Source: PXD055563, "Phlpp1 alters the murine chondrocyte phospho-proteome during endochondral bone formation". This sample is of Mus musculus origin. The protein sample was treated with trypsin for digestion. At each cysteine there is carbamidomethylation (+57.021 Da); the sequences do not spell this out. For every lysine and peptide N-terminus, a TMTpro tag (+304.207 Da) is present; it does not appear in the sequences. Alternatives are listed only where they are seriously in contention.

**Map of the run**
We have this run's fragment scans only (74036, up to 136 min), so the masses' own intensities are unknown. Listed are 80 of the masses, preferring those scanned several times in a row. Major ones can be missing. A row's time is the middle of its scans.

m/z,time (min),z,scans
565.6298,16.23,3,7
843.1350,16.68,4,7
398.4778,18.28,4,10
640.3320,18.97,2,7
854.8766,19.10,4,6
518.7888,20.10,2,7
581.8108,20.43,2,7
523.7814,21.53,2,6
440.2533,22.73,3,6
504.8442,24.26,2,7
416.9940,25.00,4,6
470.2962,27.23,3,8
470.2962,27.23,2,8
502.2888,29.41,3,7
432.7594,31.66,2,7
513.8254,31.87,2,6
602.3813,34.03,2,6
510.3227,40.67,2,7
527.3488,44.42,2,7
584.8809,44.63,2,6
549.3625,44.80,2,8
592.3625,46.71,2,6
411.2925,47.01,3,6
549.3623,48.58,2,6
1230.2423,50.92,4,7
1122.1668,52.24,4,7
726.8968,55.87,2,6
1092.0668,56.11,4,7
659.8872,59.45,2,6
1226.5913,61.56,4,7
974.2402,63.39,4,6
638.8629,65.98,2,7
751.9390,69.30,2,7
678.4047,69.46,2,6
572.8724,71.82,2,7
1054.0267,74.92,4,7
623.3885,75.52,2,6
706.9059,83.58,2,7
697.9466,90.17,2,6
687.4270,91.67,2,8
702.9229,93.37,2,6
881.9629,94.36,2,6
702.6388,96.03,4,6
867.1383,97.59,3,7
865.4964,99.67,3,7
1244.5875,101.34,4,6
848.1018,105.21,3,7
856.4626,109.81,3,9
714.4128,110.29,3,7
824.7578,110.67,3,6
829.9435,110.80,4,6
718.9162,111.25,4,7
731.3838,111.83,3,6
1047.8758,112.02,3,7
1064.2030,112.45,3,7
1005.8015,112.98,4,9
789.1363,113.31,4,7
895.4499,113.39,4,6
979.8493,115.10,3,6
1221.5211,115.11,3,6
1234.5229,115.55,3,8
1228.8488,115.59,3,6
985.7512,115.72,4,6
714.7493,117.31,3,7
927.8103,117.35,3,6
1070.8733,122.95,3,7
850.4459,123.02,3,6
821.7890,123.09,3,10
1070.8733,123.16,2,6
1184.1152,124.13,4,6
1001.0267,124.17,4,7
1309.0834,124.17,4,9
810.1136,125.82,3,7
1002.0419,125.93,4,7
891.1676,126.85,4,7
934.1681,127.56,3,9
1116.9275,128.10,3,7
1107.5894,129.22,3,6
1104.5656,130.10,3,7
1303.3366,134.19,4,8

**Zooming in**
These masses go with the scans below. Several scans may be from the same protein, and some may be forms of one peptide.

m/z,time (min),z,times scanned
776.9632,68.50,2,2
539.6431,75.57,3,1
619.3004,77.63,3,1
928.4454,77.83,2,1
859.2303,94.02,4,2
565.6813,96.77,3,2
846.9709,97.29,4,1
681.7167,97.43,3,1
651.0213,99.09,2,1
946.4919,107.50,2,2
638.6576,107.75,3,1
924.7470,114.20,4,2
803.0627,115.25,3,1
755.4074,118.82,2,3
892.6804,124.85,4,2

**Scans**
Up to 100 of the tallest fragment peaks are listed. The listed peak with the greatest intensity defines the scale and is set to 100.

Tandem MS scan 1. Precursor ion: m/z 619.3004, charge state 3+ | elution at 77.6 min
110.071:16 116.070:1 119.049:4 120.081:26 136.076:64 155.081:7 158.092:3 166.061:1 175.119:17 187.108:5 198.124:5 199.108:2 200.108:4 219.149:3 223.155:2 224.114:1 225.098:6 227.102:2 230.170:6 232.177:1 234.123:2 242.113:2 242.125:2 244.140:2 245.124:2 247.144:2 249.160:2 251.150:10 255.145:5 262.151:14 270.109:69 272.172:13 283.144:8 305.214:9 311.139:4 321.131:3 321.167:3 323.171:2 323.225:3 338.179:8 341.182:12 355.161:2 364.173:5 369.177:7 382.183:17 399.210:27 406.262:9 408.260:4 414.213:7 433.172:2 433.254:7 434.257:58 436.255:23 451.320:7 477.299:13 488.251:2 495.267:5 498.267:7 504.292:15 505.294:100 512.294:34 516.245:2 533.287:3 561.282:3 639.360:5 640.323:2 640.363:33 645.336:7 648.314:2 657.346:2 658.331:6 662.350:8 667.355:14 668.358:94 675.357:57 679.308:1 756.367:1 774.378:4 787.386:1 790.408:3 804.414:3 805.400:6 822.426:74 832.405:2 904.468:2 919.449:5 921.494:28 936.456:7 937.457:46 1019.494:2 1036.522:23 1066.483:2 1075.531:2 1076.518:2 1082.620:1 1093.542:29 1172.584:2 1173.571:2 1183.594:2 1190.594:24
Peak identities: 120.08 is imm. F, 136.08 is imm. Y, 158.09 is y1-NH3+, 175.12 is y1+, 255.15 is y2-NH3+, 272.17 is y2+, 305.21 is whole tag, 323.17 is y5++, 408.26 is a1+, 436.26 is b1+, 498.27 is y4+, 645.34 is y5+, 662.35 is b3+, 756.37 is y6-H2O+, 774.38 is y6+, 790.41 is b4+, 919.45 is b5+, 1066.48 is y8+
Putative IDs:
* MPEQEYEFPEPR (very high)

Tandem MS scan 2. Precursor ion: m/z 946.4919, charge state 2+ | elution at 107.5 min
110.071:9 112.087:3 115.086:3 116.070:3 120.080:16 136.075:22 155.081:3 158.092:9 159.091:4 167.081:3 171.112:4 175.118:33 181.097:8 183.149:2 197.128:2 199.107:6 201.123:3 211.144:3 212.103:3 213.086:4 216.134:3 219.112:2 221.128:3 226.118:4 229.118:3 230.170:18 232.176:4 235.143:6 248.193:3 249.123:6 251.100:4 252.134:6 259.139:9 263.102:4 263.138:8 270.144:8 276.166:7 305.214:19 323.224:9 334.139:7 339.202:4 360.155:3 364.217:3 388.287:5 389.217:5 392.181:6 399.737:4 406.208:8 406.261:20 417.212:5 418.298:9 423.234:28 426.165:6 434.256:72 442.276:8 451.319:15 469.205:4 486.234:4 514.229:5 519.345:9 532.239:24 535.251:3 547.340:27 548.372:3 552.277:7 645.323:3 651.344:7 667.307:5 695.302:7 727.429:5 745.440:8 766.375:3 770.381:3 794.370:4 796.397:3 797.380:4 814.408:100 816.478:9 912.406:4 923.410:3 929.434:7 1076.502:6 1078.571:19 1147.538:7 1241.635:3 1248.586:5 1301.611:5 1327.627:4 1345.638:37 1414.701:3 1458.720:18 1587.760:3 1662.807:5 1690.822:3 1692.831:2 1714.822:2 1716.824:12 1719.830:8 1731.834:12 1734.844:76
Peak identities: 112.09 is imm. R-NH3, 120.08 is imm. F, 136.08 is imm. Y, 158.09 is y1-NH3+, 171.11 is internal PT-CO, 175.12 is y1+, 181.10 is internal PT-H2O, 183.15 is internal LP-CO, 199.11 is internal PT, 201.12 is internal VE-CO, 211.14 is internal LP, 219.11 is internal AF, 221.13 is internal FT-CO, 229.12 is internal VE, 235.14 is internal YV-CO, 249.12 is internal FT, 252.13 is internal PTA-H2O, 259.14 is y2-NH3+, 263.10 is internal FD, 263.14 is internal YV, 270.14 is internal PTA, 276.17 is y2+, 305.21 is whole tag, 334.14 is internal AFD, 392.18 is internal YVE, 406.21 is y3-NH3+, 406.26 is a1+, 417.21 is internal PTAF, 423.23 is y3+, 426.17 is internal FDY, 434.26 is b1+, 519.35 is a2+, 532.24 is internal PTAFD, 535.25 is y4-NH3+, 547.34 is b2+, 552.28 is y4+, 651.34 is y5+, 695.30 is internal PTAFDY, 727.43 is b4-H2O+, 745.44 is b4+, 796.40 is y6-H2O+, 797.38 is y6-NH3+, 814.41 is y6+, 816.48 is b5+, 912.41 is y7-NH3+, 929.43 is y7+, 1076.50 is y8+, 1078.57 is b7+, 1147.54 is y9+, 1241.64 is b8+, 1248.59 is y10+, 1327.63 is y11-H2O+, 1345.64 is y11+, 1458.72 is y12+
Putative IDs:
* ELPTAFDYVEFTR (very high)

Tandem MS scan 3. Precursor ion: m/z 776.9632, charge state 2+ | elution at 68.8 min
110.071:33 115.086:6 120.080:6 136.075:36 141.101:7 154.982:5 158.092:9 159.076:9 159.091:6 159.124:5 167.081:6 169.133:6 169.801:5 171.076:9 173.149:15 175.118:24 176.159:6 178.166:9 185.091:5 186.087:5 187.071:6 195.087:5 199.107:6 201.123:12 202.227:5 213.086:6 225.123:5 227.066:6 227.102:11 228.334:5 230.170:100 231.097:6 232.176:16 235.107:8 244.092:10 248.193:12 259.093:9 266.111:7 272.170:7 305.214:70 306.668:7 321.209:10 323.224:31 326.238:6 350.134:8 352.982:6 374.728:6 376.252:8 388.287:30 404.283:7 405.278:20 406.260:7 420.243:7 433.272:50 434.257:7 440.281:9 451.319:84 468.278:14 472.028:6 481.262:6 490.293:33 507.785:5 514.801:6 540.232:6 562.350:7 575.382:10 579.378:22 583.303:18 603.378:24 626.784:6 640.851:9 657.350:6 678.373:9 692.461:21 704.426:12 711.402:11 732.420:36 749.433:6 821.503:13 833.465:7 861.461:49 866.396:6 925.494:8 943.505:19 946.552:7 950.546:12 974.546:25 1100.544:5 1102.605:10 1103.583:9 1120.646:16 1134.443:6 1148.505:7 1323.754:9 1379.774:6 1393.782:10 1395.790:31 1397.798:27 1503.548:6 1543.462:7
Peak identities: 305.21 is whole tag, 405.28 is a1+, 433.27 is b1+, 451.32 is y1+, 490.29 is b2+, 562.35 is y2-NH3+, 575.38 is a3+, 579.38 is y2+, 603.38 is b3+, 692.46 is y3+, 704.43 is a4+, 732.42 is b4+, 821.50 is y4+, 833.47 is a5+, 861.46 is b5+, 946.55 is a6+, 950.55 is y5+, 974.55 is b6+, 1102.61 is b7+, 1120.65 is y7+
Putative IDs:
* QGLEELQK (very high)

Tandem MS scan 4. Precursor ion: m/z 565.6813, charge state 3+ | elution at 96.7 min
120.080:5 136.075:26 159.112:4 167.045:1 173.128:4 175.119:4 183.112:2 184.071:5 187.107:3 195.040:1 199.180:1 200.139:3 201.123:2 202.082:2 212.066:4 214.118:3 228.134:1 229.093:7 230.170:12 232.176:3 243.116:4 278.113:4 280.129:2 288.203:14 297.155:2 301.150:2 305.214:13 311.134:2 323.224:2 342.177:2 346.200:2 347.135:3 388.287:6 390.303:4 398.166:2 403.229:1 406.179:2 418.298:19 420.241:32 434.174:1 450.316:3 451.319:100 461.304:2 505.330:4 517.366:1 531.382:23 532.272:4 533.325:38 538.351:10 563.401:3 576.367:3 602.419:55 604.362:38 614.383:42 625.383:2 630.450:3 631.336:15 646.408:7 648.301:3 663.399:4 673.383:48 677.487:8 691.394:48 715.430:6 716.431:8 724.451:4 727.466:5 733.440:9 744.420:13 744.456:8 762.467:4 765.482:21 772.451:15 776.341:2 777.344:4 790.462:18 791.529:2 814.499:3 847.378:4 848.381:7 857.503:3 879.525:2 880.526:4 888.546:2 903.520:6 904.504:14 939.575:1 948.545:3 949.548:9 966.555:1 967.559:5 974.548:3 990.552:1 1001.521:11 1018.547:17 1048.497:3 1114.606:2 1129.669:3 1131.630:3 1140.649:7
Peak identities: 159.11 is internal SV-CO, 187.11 is internal SV, 200.14 is internal NL-CO, 214.12 is internal VN, 228.13 is internal NL, 229.09 is internal NN, 301.15 is internal SVN, 305.21 is whole tag, 342.18 is internal NNL, 420.24 is b1+, 451.32 is y1+, 505.33 is a2+, 533.33 is b2+, 576.37 is a3+, 604.36 is b3+, 663.40 is a4+, 673.38 is b4-H2O+, 677.49 is y3+, 691.39 is b4+, 762.47 is a5+, 772.45 is b5-H2O+, 790.46 is b5+, 791.53 is y4+, 888.55 is y5-NH3+, 904.50 is b6+, 990.55 is a7+, 1001.52 is b7-NH3+, 1018.55 is b7+, 1114.61 is b8-NH3+, 1131.63 is b8+
Putative IDs:
* DLASVNNLLK (very high)
Apparently also in the isolation window: LLAYNSLYK/3 at m/z 565.01, with 531.38 is b2+, 602.42 is b3+, 614.38 is y2+, 727.47 is y3+, 765.48 is b4+, 814.50 is y4+, 879.53 is b5+, 966.56 is b6+

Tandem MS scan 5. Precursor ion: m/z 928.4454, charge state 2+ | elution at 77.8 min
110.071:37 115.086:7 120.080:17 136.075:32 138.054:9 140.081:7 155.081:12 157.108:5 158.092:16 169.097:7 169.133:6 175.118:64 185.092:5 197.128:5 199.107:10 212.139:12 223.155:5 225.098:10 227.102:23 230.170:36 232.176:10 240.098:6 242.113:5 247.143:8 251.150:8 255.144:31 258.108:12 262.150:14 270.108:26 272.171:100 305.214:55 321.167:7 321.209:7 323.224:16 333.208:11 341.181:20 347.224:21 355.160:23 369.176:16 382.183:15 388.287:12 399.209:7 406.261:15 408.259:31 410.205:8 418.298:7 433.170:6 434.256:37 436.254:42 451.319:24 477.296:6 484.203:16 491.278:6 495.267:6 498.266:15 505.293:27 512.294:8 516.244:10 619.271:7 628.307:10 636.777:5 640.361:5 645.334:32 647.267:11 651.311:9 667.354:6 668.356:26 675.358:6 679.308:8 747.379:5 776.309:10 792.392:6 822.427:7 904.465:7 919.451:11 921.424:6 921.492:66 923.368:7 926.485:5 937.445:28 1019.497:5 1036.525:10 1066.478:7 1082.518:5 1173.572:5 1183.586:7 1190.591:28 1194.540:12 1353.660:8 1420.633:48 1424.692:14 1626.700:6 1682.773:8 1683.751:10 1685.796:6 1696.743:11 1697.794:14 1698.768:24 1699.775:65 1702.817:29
Same neutral mass as scan 1, at another charge and at about the same time. Recurring here: scan 1's b1+, b5+, y1+, y2+, y4+, y5+ and y8+.
Peak identities: 120.08 is imm. F, 136.08 is imm. Y, 157.11 is y1-H2O+, 158.09 is y1-NH3+, 175.12 is y1+, 255.14 is y2-NH3+, 272.17 is y2+, 305.21 is whole tag, 355.16 is internal PEQ, 408.26 is a1+, 436.25 is b1+, 484.20 is internal PEQE, 498.27 is y4+, 628.31 is y5-NH3+, 645.33 is y5+, 647.27 is internal PEQEY, 776.31 is internal PEQEYE, 919.45 is b5+, 937.45 is y7+, 1066.48 is y8+, 1082.52 is b6+, 1194.54 is y9+, 1420.63 is y11+
Putative IDs:
* MPEQEYEFPEPR (very high)

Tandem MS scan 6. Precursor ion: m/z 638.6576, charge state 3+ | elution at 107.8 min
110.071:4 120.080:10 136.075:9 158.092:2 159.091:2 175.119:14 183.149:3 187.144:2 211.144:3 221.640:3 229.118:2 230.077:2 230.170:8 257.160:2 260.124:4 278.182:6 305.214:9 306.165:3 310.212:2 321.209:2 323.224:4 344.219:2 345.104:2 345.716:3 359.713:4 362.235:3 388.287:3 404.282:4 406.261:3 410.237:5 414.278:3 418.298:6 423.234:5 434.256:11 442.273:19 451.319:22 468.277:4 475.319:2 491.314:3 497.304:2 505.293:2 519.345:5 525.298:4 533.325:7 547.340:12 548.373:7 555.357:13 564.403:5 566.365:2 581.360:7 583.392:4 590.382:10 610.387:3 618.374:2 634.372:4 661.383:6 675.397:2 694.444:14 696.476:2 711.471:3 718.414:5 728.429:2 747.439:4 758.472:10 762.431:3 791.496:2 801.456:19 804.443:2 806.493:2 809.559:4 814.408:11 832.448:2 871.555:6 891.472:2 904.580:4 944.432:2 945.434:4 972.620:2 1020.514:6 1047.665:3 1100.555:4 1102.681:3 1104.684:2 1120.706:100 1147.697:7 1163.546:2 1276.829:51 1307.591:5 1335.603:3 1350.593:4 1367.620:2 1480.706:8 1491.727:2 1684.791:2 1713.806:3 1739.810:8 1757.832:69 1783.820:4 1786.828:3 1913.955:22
Peak identities: 120.08 is imm. F, 136.08 is imm. Y, 158.09 is y1-NH3+, 175.12 is y1+, 305.21 is whole tag, 406.26 is a1+, 423.23 is y3+, 434.26 is b1+, 519.35 is a2+, 547.34 is b2+, 814.41 is y6+, 1100.56 is b7+, 1350.59 is y11-NH3+, 1367.62 is y11+, 1480.71 is y12+, 1491.73 is b10+, 1913.96 is precursor+
Putative IDs:
* ELPTAFDYVEFTR with a sodium ion in place of a proton (+21.982 Da); the site is not settled (very low)

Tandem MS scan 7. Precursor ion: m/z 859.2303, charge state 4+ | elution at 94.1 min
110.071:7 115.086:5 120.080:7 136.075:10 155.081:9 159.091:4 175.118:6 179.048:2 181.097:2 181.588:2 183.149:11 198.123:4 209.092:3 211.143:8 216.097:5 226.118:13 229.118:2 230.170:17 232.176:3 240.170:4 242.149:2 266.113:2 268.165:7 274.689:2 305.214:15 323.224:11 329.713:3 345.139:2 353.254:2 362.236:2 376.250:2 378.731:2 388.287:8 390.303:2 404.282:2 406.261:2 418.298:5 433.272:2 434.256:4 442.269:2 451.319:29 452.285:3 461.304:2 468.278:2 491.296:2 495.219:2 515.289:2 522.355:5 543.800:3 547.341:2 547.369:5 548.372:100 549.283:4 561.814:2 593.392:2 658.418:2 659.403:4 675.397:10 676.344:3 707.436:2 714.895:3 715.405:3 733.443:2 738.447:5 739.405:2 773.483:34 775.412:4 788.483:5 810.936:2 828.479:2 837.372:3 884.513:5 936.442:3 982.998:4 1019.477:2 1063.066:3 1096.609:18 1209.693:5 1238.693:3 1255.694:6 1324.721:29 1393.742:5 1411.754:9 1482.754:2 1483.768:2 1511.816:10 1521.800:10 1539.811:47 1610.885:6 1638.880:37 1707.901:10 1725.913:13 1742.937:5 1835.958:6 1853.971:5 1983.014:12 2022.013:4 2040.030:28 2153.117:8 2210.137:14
Peak identities: 155.08 is internal GP, 183.15 is internal PL-CO, 198.12 is internal QP-CO, 211.14 is internal PL, 216.10 is internal SQ, 226.12 is internal QP, 229.12 is internal DL, 242.15 is internal LQ, 268.17 is internal LGP, 274.69 is y2++, 305.21 is whole tag, 345.14 is internal SQE, 378.73 is y4-NH3++, 406.26 is a1+, 434.26 is b1+, 451.32 is y1+, 452.29 is internal PLLQ, 491.30 is b3++, 548.37 is y2+, 549.28 is b2+, 658.42 is y3-H2O+, 659.40 is y3-NH3+, 773.48 is y4+, 810.94 is b9-H2O++, 884.51 is y5-NH3+, 983.00 is b12-H2O++, 1096.61 is b4+, 1209.69 is b5+, 1324.72 is b6+, 1393.74 is b7-H2O+, 1411.75 is b7+, 1483.77 is b22-NH3++, 1511.82 is a8+, 1521.80 is b8-H2O+, 1539.81 is b8+, 1610.89 is a9+, 1638.88 is b9+, 1707.90 is b10-H2O+, 1725.91 is b10+, 1835.96 is b11-H2O+, 1853.97 is b11+, 1983.01 is b12+, 2022.01 is b13-H2O+, 2040.03 is b13+, 2153.12 is b14+, 2210.14 is b15+
Putative IDs:
* EDKDLDSQVSQEGLGPLLQPQPK (very high)

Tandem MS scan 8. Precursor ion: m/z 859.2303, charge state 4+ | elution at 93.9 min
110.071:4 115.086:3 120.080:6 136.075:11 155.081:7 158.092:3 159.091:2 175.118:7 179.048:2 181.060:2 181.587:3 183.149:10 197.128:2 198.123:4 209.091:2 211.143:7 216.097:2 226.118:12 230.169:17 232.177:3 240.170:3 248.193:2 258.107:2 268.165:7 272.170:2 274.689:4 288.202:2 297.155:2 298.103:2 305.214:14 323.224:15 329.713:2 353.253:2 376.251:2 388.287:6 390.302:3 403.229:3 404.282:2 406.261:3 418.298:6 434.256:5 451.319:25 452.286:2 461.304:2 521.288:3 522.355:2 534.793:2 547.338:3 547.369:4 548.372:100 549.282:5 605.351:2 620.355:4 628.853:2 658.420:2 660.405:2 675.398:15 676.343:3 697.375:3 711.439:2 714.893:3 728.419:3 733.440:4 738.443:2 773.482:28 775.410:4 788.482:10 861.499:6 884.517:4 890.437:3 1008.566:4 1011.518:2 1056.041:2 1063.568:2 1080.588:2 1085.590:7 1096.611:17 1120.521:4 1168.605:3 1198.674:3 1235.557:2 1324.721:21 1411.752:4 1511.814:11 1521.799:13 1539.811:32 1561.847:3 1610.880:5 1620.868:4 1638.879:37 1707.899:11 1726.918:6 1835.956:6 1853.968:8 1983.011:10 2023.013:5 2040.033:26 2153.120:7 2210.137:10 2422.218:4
Same precursor as scan 7 and at about the same time. The peaks in common include that scan's b12+, b13+, b14+, b15+, y1+, y2+, y2++ and y4+.
Peak identities: 155.08 is internal GP, 183.15 is internal PL-CO, 198.12 is internal QP-CO, 211.14 is internal PL, 216.10 is internal SQ, 226.12 is internal QP, 258.11 is internal QE, 268.17 is internal LGP, 274.69 is y2++, 305.21 is whole tag, 406.26 is a1+, 434.26 is b1+, 451.32 is y1+, 452.29 is internal PLLQ, 521.29 is a2+, 548.37 is y2+, 549.28 is b2+, 605.35 is b5++, 658.42 is y3-H2O+, 697.38 is b7-H2O++, 773.48 is y4+, 884.52 is y5-NH3+, 1011.52 is b13-H2O++, 1096.61 is b4+, 1324.72 is b6+, 1411.75 is b7+, 1511.81 is a8+, 1521.80 is b8-H2O+, 1539.81 is b8+, 1610.88 is a9+, 1620.87 is b9-H2O+, 1638.88 is b9+, 1707.90 is b10-H2O+, 1835.96 is b11-H2O+, 1853.97 is b11+, 1983.01 is b12+, 2023.01 is b13-NH3+, 2040.03 is b13+, 2153.12 is b14+, 2210.14 is b15+
Putative IDs:
* EDKDLDSQVSQEGLGPLLQPQPK (very high)

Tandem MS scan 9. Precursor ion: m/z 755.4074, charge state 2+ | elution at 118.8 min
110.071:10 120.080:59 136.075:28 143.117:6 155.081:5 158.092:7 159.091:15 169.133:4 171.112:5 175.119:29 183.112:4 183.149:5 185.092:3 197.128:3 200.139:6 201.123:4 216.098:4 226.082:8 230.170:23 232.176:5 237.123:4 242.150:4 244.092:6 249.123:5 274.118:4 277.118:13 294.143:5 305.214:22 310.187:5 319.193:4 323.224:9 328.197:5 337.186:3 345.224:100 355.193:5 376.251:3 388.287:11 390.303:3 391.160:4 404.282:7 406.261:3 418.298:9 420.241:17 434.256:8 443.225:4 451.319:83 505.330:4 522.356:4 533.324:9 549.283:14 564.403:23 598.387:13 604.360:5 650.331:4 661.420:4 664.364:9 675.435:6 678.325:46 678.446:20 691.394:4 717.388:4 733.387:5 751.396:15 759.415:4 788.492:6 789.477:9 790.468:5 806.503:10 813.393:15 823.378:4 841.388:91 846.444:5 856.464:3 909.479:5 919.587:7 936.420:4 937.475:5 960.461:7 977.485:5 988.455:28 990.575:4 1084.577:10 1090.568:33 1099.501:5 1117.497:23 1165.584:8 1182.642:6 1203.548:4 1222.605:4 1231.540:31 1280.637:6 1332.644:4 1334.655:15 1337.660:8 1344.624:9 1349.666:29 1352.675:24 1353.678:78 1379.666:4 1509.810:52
Peak identities: 158.09 is y1-NH3+, 159.09 is imm. W, 175.12 is y1+, 305.21 is whole tag, 328.20 is y3-NH3+, 345.22 is y3+, 420.24 is b1+, 443.23 is y4-NH3+, 505.33 is a2+, 533.32 is b2+, 664.36 is b3+, 733.39 is b4-H2O+, 751.40 is b4+, 759.42 is y6+, 846.44 is y7+, 909.48 is a5+, 937.48 is b5+, 960.46 is y8-NH3+, 977.49 is y8+, 1090.57 is y9+, 1165.58 is b7+, 1222.61 is b8+, 1509.81 is precursor+
Putative IDs:
* DLMSWIN[Deamidated]GIR (very high)

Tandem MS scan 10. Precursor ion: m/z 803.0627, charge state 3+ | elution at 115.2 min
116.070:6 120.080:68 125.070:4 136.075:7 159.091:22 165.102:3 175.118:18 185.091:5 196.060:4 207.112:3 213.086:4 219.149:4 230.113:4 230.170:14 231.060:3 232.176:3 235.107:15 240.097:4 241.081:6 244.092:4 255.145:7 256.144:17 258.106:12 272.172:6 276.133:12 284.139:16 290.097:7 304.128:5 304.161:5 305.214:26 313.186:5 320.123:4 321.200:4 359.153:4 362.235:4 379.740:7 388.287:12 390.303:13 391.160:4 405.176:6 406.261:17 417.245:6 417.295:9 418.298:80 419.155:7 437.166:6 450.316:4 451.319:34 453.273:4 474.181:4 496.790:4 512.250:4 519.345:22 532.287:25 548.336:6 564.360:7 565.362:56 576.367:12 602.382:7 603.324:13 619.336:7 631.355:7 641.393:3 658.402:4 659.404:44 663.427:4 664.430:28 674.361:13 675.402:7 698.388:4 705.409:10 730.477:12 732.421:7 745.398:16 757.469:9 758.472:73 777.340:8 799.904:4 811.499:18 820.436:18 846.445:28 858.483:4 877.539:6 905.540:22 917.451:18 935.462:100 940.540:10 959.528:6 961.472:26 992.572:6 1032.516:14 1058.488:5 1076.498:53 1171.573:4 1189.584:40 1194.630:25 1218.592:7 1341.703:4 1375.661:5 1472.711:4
Peak identities: 159.09 is imm. W, 175.12 is y1+, 304.16 is y2+, 305.21 is whole tag, 359.15 is internal DTAA, 406.26 is b1+, 417.25 is y3+, 512.25 is internal DPWL, 519.35 is b2+, 576.37 is b3+, 603.32 is y4+, 674.36 is y5+, 705.41 is b4+, 745.40 is y6+, 820.44 is b5+, 846.45 is y7+, 917.45 is b6-H2O+, 935.46 is b6+, 961.47 is y8+, 1032.52 is b7+, 1058.49 is y9-H2O+, 1076.50 is y9+, 1171.57 is y10-H2O+, 1189.58 is y10+, 1218.59 is b8+, 1375.66 is y11+, 1472.71 is y12+
Putative IDs:
* TLGEDDPWLDDTAAWIER (very high)
Apparently also in the isolation window: LPSGVFSSDFQEFVNK/3 at m/z 803.77, with 451.32 is y1+, 565.36 is y2+, 602.38 is b3+, 659.40 is b4+, 664.43 is y3+, 758.47 is b5+, 811.50 is y4+, 905.54 is b6+, 940.54 is y5+, 992.57 is b7+, 1194.63 is b9+, 1341.70 is b10+

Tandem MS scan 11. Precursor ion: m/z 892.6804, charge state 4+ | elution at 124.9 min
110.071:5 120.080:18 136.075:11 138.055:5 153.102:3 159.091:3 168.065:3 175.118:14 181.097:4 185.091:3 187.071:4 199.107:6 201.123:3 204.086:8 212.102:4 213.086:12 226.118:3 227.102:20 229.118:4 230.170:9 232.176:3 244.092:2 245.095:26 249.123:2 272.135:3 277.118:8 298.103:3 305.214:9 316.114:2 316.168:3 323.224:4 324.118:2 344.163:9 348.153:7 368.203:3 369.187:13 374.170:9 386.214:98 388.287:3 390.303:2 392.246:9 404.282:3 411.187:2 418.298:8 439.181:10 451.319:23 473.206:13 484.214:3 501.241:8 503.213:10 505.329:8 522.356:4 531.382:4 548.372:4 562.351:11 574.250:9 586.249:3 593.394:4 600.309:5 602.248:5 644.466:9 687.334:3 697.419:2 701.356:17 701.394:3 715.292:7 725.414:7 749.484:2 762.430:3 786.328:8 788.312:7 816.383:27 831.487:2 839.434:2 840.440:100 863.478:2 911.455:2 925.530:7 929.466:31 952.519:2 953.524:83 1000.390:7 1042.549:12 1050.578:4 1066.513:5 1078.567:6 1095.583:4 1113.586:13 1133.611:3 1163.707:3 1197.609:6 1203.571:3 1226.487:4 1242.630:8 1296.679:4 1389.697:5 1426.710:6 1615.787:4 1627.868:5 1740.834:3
Peak identities: 120.08 is imm. F, 136.08 is imm. Y, 175.12 is y1+, 185.09 is internal PD-CO, 187.07 is internal EG, 199.11 is internal EP-CO, 201.12 is internal TV, 212.10 is internal PN, 213.09 is internal PD, 227.10 is internal EP, 229.12 is internal DL, 245.10 is internal PM[Oxidation], 249.12 is internal EF-CO, 272.14 is y2-NH3+, 277.12 is internal EF, 298.10 is internal EEG-H2O, 305.21 is whole tag, 316.11 is internal EEG, 344.16 is internal PM[Oxidation]V, 348.15 is internal FEA, 368.20 is y3-H2O+, 369.19 is y3-NH3+, 374.17 is internal PEF, 386.21 is y3+, 392.25 is b1+, 439.18 is internal EPDP, 473.21 is internal DLPM[Oxidation], 484.21 is y4-NH3+, 501.24 is y4+, 503.21 is internal PEFE, 505.33 is b2+, 562.35 is b3+, 574.25 is internal PEFEA, 586.25 is internal PDPEF, 600.31 is y5+, 602.25 is internal PM[Oxidation]VEE, 687.33 is internal PEFEAI, 697.42 is a4+, 701.36 is y6+, 715.29 is internal PDPEFE, 725.41 is b4+, 816.38 is y7+, 840.44 is b5+, 911.46 is y8-H2O+, 925.53 is a6+, 929.47 is y8+, 953.52 is b6+, 1042.55 is y9+, 1050.58 is b7+, 1095.58 is y10-H2O+, 1113.59 is y10+, 1133.61 is b8-CH4SO+, 1197.61 is b8+, 1242.63 is y11+, 1296.68 is b9+, 1389.70 is y12+, 1615.79 is y14+, 1740.83 is b13+
Putative IDs:
* SLGYDLPM[Oxidation]VEEGEPDPEFEAILDTVDPNR (very high)

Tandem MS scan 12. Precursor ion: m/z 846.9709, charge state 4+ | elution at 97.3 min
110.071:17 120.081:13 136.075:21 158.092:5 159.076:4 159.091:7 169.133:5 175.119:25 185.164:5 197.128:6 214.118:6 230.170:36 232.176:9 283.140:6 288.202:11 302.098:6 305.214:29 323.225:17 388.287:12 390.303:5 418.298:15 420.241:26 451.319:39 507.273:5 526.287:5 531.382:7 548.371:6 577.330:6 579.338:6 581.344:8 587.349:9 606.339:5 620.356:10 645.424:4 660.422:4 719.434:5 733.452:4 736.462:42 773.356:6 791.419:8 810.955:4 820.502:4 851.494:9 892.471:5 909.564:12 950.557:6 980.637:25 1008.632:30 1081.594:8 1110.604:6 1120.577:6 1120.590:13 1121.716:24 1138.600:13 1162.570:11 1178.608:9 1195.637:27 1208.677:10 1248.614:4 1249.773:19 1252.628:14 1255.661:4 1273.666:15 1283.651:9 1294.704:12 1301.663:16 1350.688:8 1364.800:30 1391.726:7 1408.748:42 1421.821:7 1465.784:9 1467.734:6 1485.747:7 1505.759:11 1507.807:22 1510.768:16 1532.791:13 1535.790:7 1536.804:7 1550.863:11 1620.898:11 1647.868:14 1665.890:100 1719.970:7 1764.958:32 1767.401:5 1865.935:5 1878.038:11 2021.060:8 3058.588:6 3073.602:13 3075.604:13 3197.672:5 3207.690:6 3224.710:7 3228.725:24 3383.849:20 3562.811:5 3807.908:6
Peak identities: 158.09 is y1-NH3+, 175.12 is y1+, 214.12 is internal VN, 302.10 is internal DGE, 305.21 is whole tag, 420.24 is b1+, 719.43 is y3-NH3+, 736.46 is y3+, 810.96 is y11++, 851.49 is y4+, 909.56 is b3+, 950.56 is y5+, 980.64 is a4+, 1008.63 is b4+, 1081.59 is y6+, 1121.72 is b5+, 1178.61 is y7-NH3+, 1195.64 is y7+, 1249.77 is b6+, 1294.70 is y8+, 1364.80 is b7+, 1391.73 is y9-NH3+, 1408.75 is y9+, 1421.82 is b8+, 1507.81 is y10+, 1550.86 is b9+, 1620.90 is y11+, 1647.87 is b10-H2O+, 1665.89 is b10+, 1719.97 is y12+, 1764.96 is b11+, 1878.04 is b12+, 2021.06 is y15+
Putative IDs:
* DKGVLQDGEDVLVNVNMVDKER (very high)

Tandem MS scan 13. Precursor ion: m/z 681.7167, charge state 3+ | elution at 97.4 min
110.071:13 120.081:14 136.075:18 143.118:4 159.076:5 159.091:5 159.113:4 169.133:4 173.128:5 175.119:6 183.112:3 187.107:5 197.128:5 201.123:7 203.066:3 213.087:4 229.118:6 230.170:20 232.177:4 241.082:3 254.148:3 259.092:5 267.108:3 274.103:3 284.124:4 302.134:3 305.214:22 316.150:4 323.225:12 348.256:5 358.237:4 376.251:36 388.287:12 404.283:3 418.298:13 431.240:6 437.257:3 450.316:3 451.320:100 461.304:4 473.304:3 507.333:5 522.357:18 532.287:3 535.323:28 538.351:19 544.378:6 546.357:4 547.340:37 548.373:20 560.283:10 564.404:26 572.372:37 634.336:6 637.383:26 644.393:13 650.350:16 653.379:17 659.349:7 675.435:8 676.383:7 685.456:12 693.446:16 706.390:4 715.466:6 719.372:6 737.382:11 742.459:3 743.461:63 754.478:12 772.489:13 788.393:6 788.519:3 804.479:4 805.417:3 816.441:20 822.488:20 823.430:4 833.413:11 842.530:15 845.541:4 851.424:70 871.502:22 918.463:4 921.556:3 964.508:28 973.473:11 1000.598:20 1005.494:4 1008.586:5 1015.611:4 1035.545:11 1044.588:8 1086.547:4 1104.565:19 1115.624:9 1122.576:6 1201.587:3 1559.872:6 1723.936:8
Peak identities: 284.12 is internal VN[Deamidated]S-H2O, 302.13 is internal VN[Deamidated]S, 305.21 is whole tag, 316.15 is internal SVE, 451.32 is y1+, 507.33 is a2+, 535.32 is b2+, 564.40 is y2+, 650.35 is b3+, 675.44 is y3-H2O+, 693.45 is y3+, 719.37 is b4-H2O+, 737.38 is b4+, 804.48 is y4-H2O+, 822.49 is y4+, 823.43 is a5+, 833.41 is b5-H2O+, 851.42 is b5+, 921.56 is y5+, 964.51 is b6+, 1008.59 is y6+, 1035.55 is b7+, 1104.57 is b8-H2O+, 1122.58 is b8+
Putative IDs:
* MVN[Deamidated]SNLASVEELK (very high)

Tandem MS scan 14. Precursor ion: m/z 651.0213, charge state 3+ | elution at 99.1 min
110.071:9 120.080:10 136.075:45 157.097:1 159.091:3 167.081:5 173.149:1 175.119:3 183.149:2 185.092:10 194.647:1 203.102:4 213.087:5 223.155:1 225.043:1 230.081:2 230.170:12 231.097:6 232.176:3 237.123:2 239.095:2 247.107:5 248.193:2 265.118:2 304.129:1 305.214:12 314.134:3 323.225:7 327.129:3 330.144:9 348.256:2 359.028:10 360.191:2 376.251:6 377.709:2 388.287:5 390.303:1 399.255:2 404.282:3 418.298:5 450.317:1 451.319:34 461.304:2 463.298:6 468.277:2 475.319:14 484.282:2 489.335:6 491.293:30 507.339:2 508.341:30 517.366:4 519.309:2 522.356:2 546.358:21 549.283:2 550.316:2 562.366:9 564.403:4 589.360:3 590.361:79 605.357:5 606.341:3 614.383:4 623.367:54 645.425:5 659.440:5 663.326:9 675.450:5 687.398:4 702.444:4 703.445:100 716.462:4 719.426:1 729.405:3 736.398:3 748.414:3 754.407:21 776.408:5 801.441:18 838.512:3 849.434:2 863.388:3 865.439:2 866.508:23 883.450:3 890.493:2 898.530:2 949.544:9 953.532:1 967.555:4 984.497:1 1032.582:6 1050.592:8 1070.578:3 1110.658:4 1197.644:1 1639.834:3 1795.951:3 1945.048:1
Peak identities: 136.08 is imm. Y, 159.09 is imm. W, 185.09 is internal TT-H2O, 203.10 is internal TT, 213.09 is internal TE-H2O, 231.10 is internal TE, 237.12 is internal YT-CO, 247.11 is internal YT-H2O, 265.12 is internal YT, 305.21 is whole tag, 377.71 is y4++, 451.32 is y1+, 463.30 is a1+, 491.29 is b1+, 508.34 is y2+, 562.37 is a2+, 590.36 is b2+, 605.36 is y3-H2O+, 606.34 is y3-NH3+, 623.37 is y3+, 675.45 is a3+, 703.45 is b3+, 736.40 is y4-H2O+, 754.41 is y4+, 838.51 is a4+, 865.44 is y5-H2O+, 866.51 is b4+, 883.45 is y5+, 949.54 is b5-H2O+, 967.56 is b5+, 984.50 is y6+, 1050.59 is b6-H2O+, 1197.64 is b7+
Putative IDs:
* WVIYTTEMN[Deamidated]GK (very high)

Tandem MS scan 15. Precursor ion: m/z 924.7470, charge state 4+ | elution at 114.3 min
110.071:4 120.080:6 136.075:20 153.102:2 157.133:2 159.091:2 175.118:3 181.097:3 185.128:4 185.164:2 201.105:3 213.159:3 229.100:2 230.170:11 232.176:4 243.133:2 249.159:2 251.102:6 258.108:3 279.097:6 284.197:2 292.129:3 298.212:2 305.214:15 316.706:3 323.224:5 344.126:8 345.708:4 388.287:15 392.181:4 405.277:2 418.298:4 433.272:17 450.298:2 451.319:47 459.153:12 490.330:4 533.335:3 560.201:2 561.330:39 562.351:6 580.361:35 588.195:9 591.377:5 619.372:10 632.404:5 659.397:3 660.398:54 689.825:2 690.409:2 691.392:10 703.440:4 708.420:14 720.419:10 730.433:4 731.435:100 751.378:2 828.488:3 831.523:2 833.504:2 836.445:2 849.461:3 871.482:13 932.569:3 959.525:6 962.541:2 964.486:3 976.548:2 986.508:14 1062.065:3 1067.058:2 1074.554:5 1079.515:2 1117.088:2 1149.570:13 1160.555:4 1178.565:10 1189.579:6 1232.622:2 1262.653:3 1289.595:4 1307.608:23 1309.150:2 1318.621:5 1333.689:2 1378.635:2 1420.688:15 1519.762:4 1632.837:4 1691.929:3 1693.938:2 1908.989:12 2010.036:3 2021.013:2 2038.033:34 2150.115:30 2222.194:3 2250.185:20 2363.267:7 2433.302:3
Peak identities: 136.08 is imm. Y, 157.13 is internal LA-CO, 185.13 is internal LA, 185.16 is internal LV-CO, 201.11 is internal PM-CO, 213.16 is internal LV, 229.10 is internal PM, 243.13 is internal EL, 251.10 is internal YD-CO, 258.11 is internal QE, 279.10 is internal YD, 284.20 is internal VLA, 292.13 is internal YQ, 298.21 is internal LAL, 305.21 is whole tag, 344.13 is internal PMD, 345.71 is y3-H2O++, 392.18 is internal LYD, 405.28 is a1+, 433.27 is b1+, 451.32 is y1+, 459.15 is internal PMDD, 490.33 is internal GK, 533.34 is a2+, 561.33 is b2+, 562.35 is y2-H2O+, 580.36 is y2+, 588.20 is internal PMDDE, 591.38 is internal TGK, 619.37 is internal GKE, 632.40 is a3+, 660.40 is b3+, 690.41 is y3-H2O+, 691.39 is y3-NH3+, 703.44 is a4+, 708.42 is y3+, 720.42 is internal ETGK, 731.44 is b4+, 828.49 is b5+, 871.48 is y4+, 959.53 is b6+, 986.51 is y5+, 1067.06 is b14-H2O++, 1074.55 is b7+, 1117.09 is b15-NH3++, 1149.57 is y6+, 1189.58 is b8+, 1262.65 is y7+, 1318.62 is b9+, 1333.69 is y8+, 1908.99 is b12+, 2010.04 is a13+, 2021.01 is b13-NH3+, 2038.03 is b13+, 2222.19 is a15+, 2250.19 is b15+, 2363.27 is b16+
Putative IDs:
* QQVAPMDDETGKELVLALYDYQEK (very high)

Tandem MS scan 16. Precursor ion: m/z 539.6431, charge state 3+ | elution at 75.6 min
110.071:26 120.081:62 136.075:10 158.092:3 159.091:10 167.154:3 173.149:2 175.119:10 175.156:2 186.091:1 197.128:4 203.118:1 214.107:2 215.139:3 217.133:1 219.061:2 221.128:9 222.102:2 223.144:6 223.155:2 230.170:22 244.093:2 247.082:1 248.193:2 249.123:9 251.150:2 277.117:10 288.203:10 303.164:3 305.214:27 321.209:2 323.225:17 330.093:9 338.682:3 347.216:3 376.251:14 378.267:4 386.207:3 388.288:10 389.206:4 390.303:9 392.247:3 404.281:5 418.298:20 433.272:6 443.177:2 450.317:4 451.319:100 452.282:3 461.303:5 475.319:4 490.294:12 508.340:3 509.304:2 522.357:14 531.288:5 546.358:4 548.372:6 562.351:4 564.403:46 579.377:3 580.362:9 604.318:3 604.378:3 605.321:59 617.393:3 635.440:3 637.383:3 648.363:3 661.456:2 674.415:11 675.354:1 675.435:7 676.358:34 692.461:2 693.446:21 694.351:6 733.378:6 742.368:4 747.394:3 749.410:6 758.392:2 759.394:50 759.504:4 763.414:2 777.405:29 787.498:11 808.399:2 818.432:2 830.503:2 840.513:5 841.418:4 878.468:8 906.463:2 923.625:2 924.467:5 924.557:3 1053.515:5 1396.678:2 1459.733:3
Peak identities: 120.08 is imm. F, 221.13 is internal TF-CO, 249.12 is internal TF, 277.12 is internal FE, 305.21 is whole tag, 376.25 is b1+, 451.32 is y1+, 490.29 is b2+, 564.40 is y2+, 605.32 is b3+, 648.36 is a4+, 675.44 is y3-H2O+, 676.36 is b4+, 693.45 is y3+, 749.41 is a5+, 759.39 is b5-H2O+, 777.41 is b5+, 840.51 is y4+, 906.46 is b6-H2O+, 924.47 is b6+, 1053.52 is b7+
Putative IDs:
* ANDATFEIK (very high)

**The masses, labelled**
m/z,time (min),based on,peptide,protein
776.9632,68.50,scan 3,QGLEELQK,Antxr1
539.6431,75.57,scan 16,ANDATFEIK,Pdha1
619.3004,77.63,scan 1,MPEQEYEFPEPR,Antxr1
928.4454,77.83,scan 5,MPEQEYEFPEPR,Antxr1
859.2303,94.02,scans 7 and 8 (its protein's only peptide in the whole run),EDKDLDSQVSQEGLGPLLQPQPK,Hax1 (rests on one peptide)
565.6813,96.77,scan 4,DLASVNNLLK,Sptan1
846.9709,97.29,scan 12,DKGVLQDGEDVLVNVNMVDKER,Sart1
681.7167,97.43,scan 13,MVN[Deamidated]SNLASVEELK,Pdha1
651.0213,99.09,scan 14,WVIYTTEMN[Deamidated]GK,Ndufa12
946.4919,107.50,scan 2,ELPTAFDYVEFTR,Sptan1
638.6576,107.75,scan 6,ELPTAFDYVEFTR with a sodium ion in place of a proton (+21.982 Da) (unlocalised) (only a guess),"Sptan1, if the peptide is right"
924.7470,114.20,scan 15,QQVAPMDDETGKELVLALYDYQEK,Sptan1
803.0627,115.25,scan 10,TLGEDDPWLDDTAAWIER,Sart1
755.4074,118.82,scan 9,DLMSWIN[Deamidated]GIR,Sptan1
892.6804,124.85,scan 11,SLGYDLPM[Oxidation]VEEGEPDPEFEAILDTVDPNR,Sptan1

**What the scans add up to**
- Scans 1, 3 and 5: 2 peptides of Anthrax toxin receptor 1 (Antxr1, Q9CZ52). These scans cover residues 102-109 and 418-429 of its 562 residues.
- Scans 2, 4, 9, 11 and 15: 5 peptides of Spectrin alpha chain, non-erythrocytic 1 (Sptan1, P16546). These scans cover residues 958-981, 1350-1359, 1689-1698, 2354-2382 and 2455-2467 of its 2472 residues. Scan 6 may belong here too.
- Scans 10 and 12: 2 peptides of U4/U6.U5 tri-snRNP-associated protein 1 (Sart1, Q9Z315). These scans cover residues 189-206 and 278-299 of its 806 residues.
- Scans 13 and 16: 2 peptides of Pyruvate dehydrogenase E1 component subunit alpha, somatic form, mitochondrial (Pdha1, P35486). These scans cover residues 31-39 and 324-336 of its 390 residues.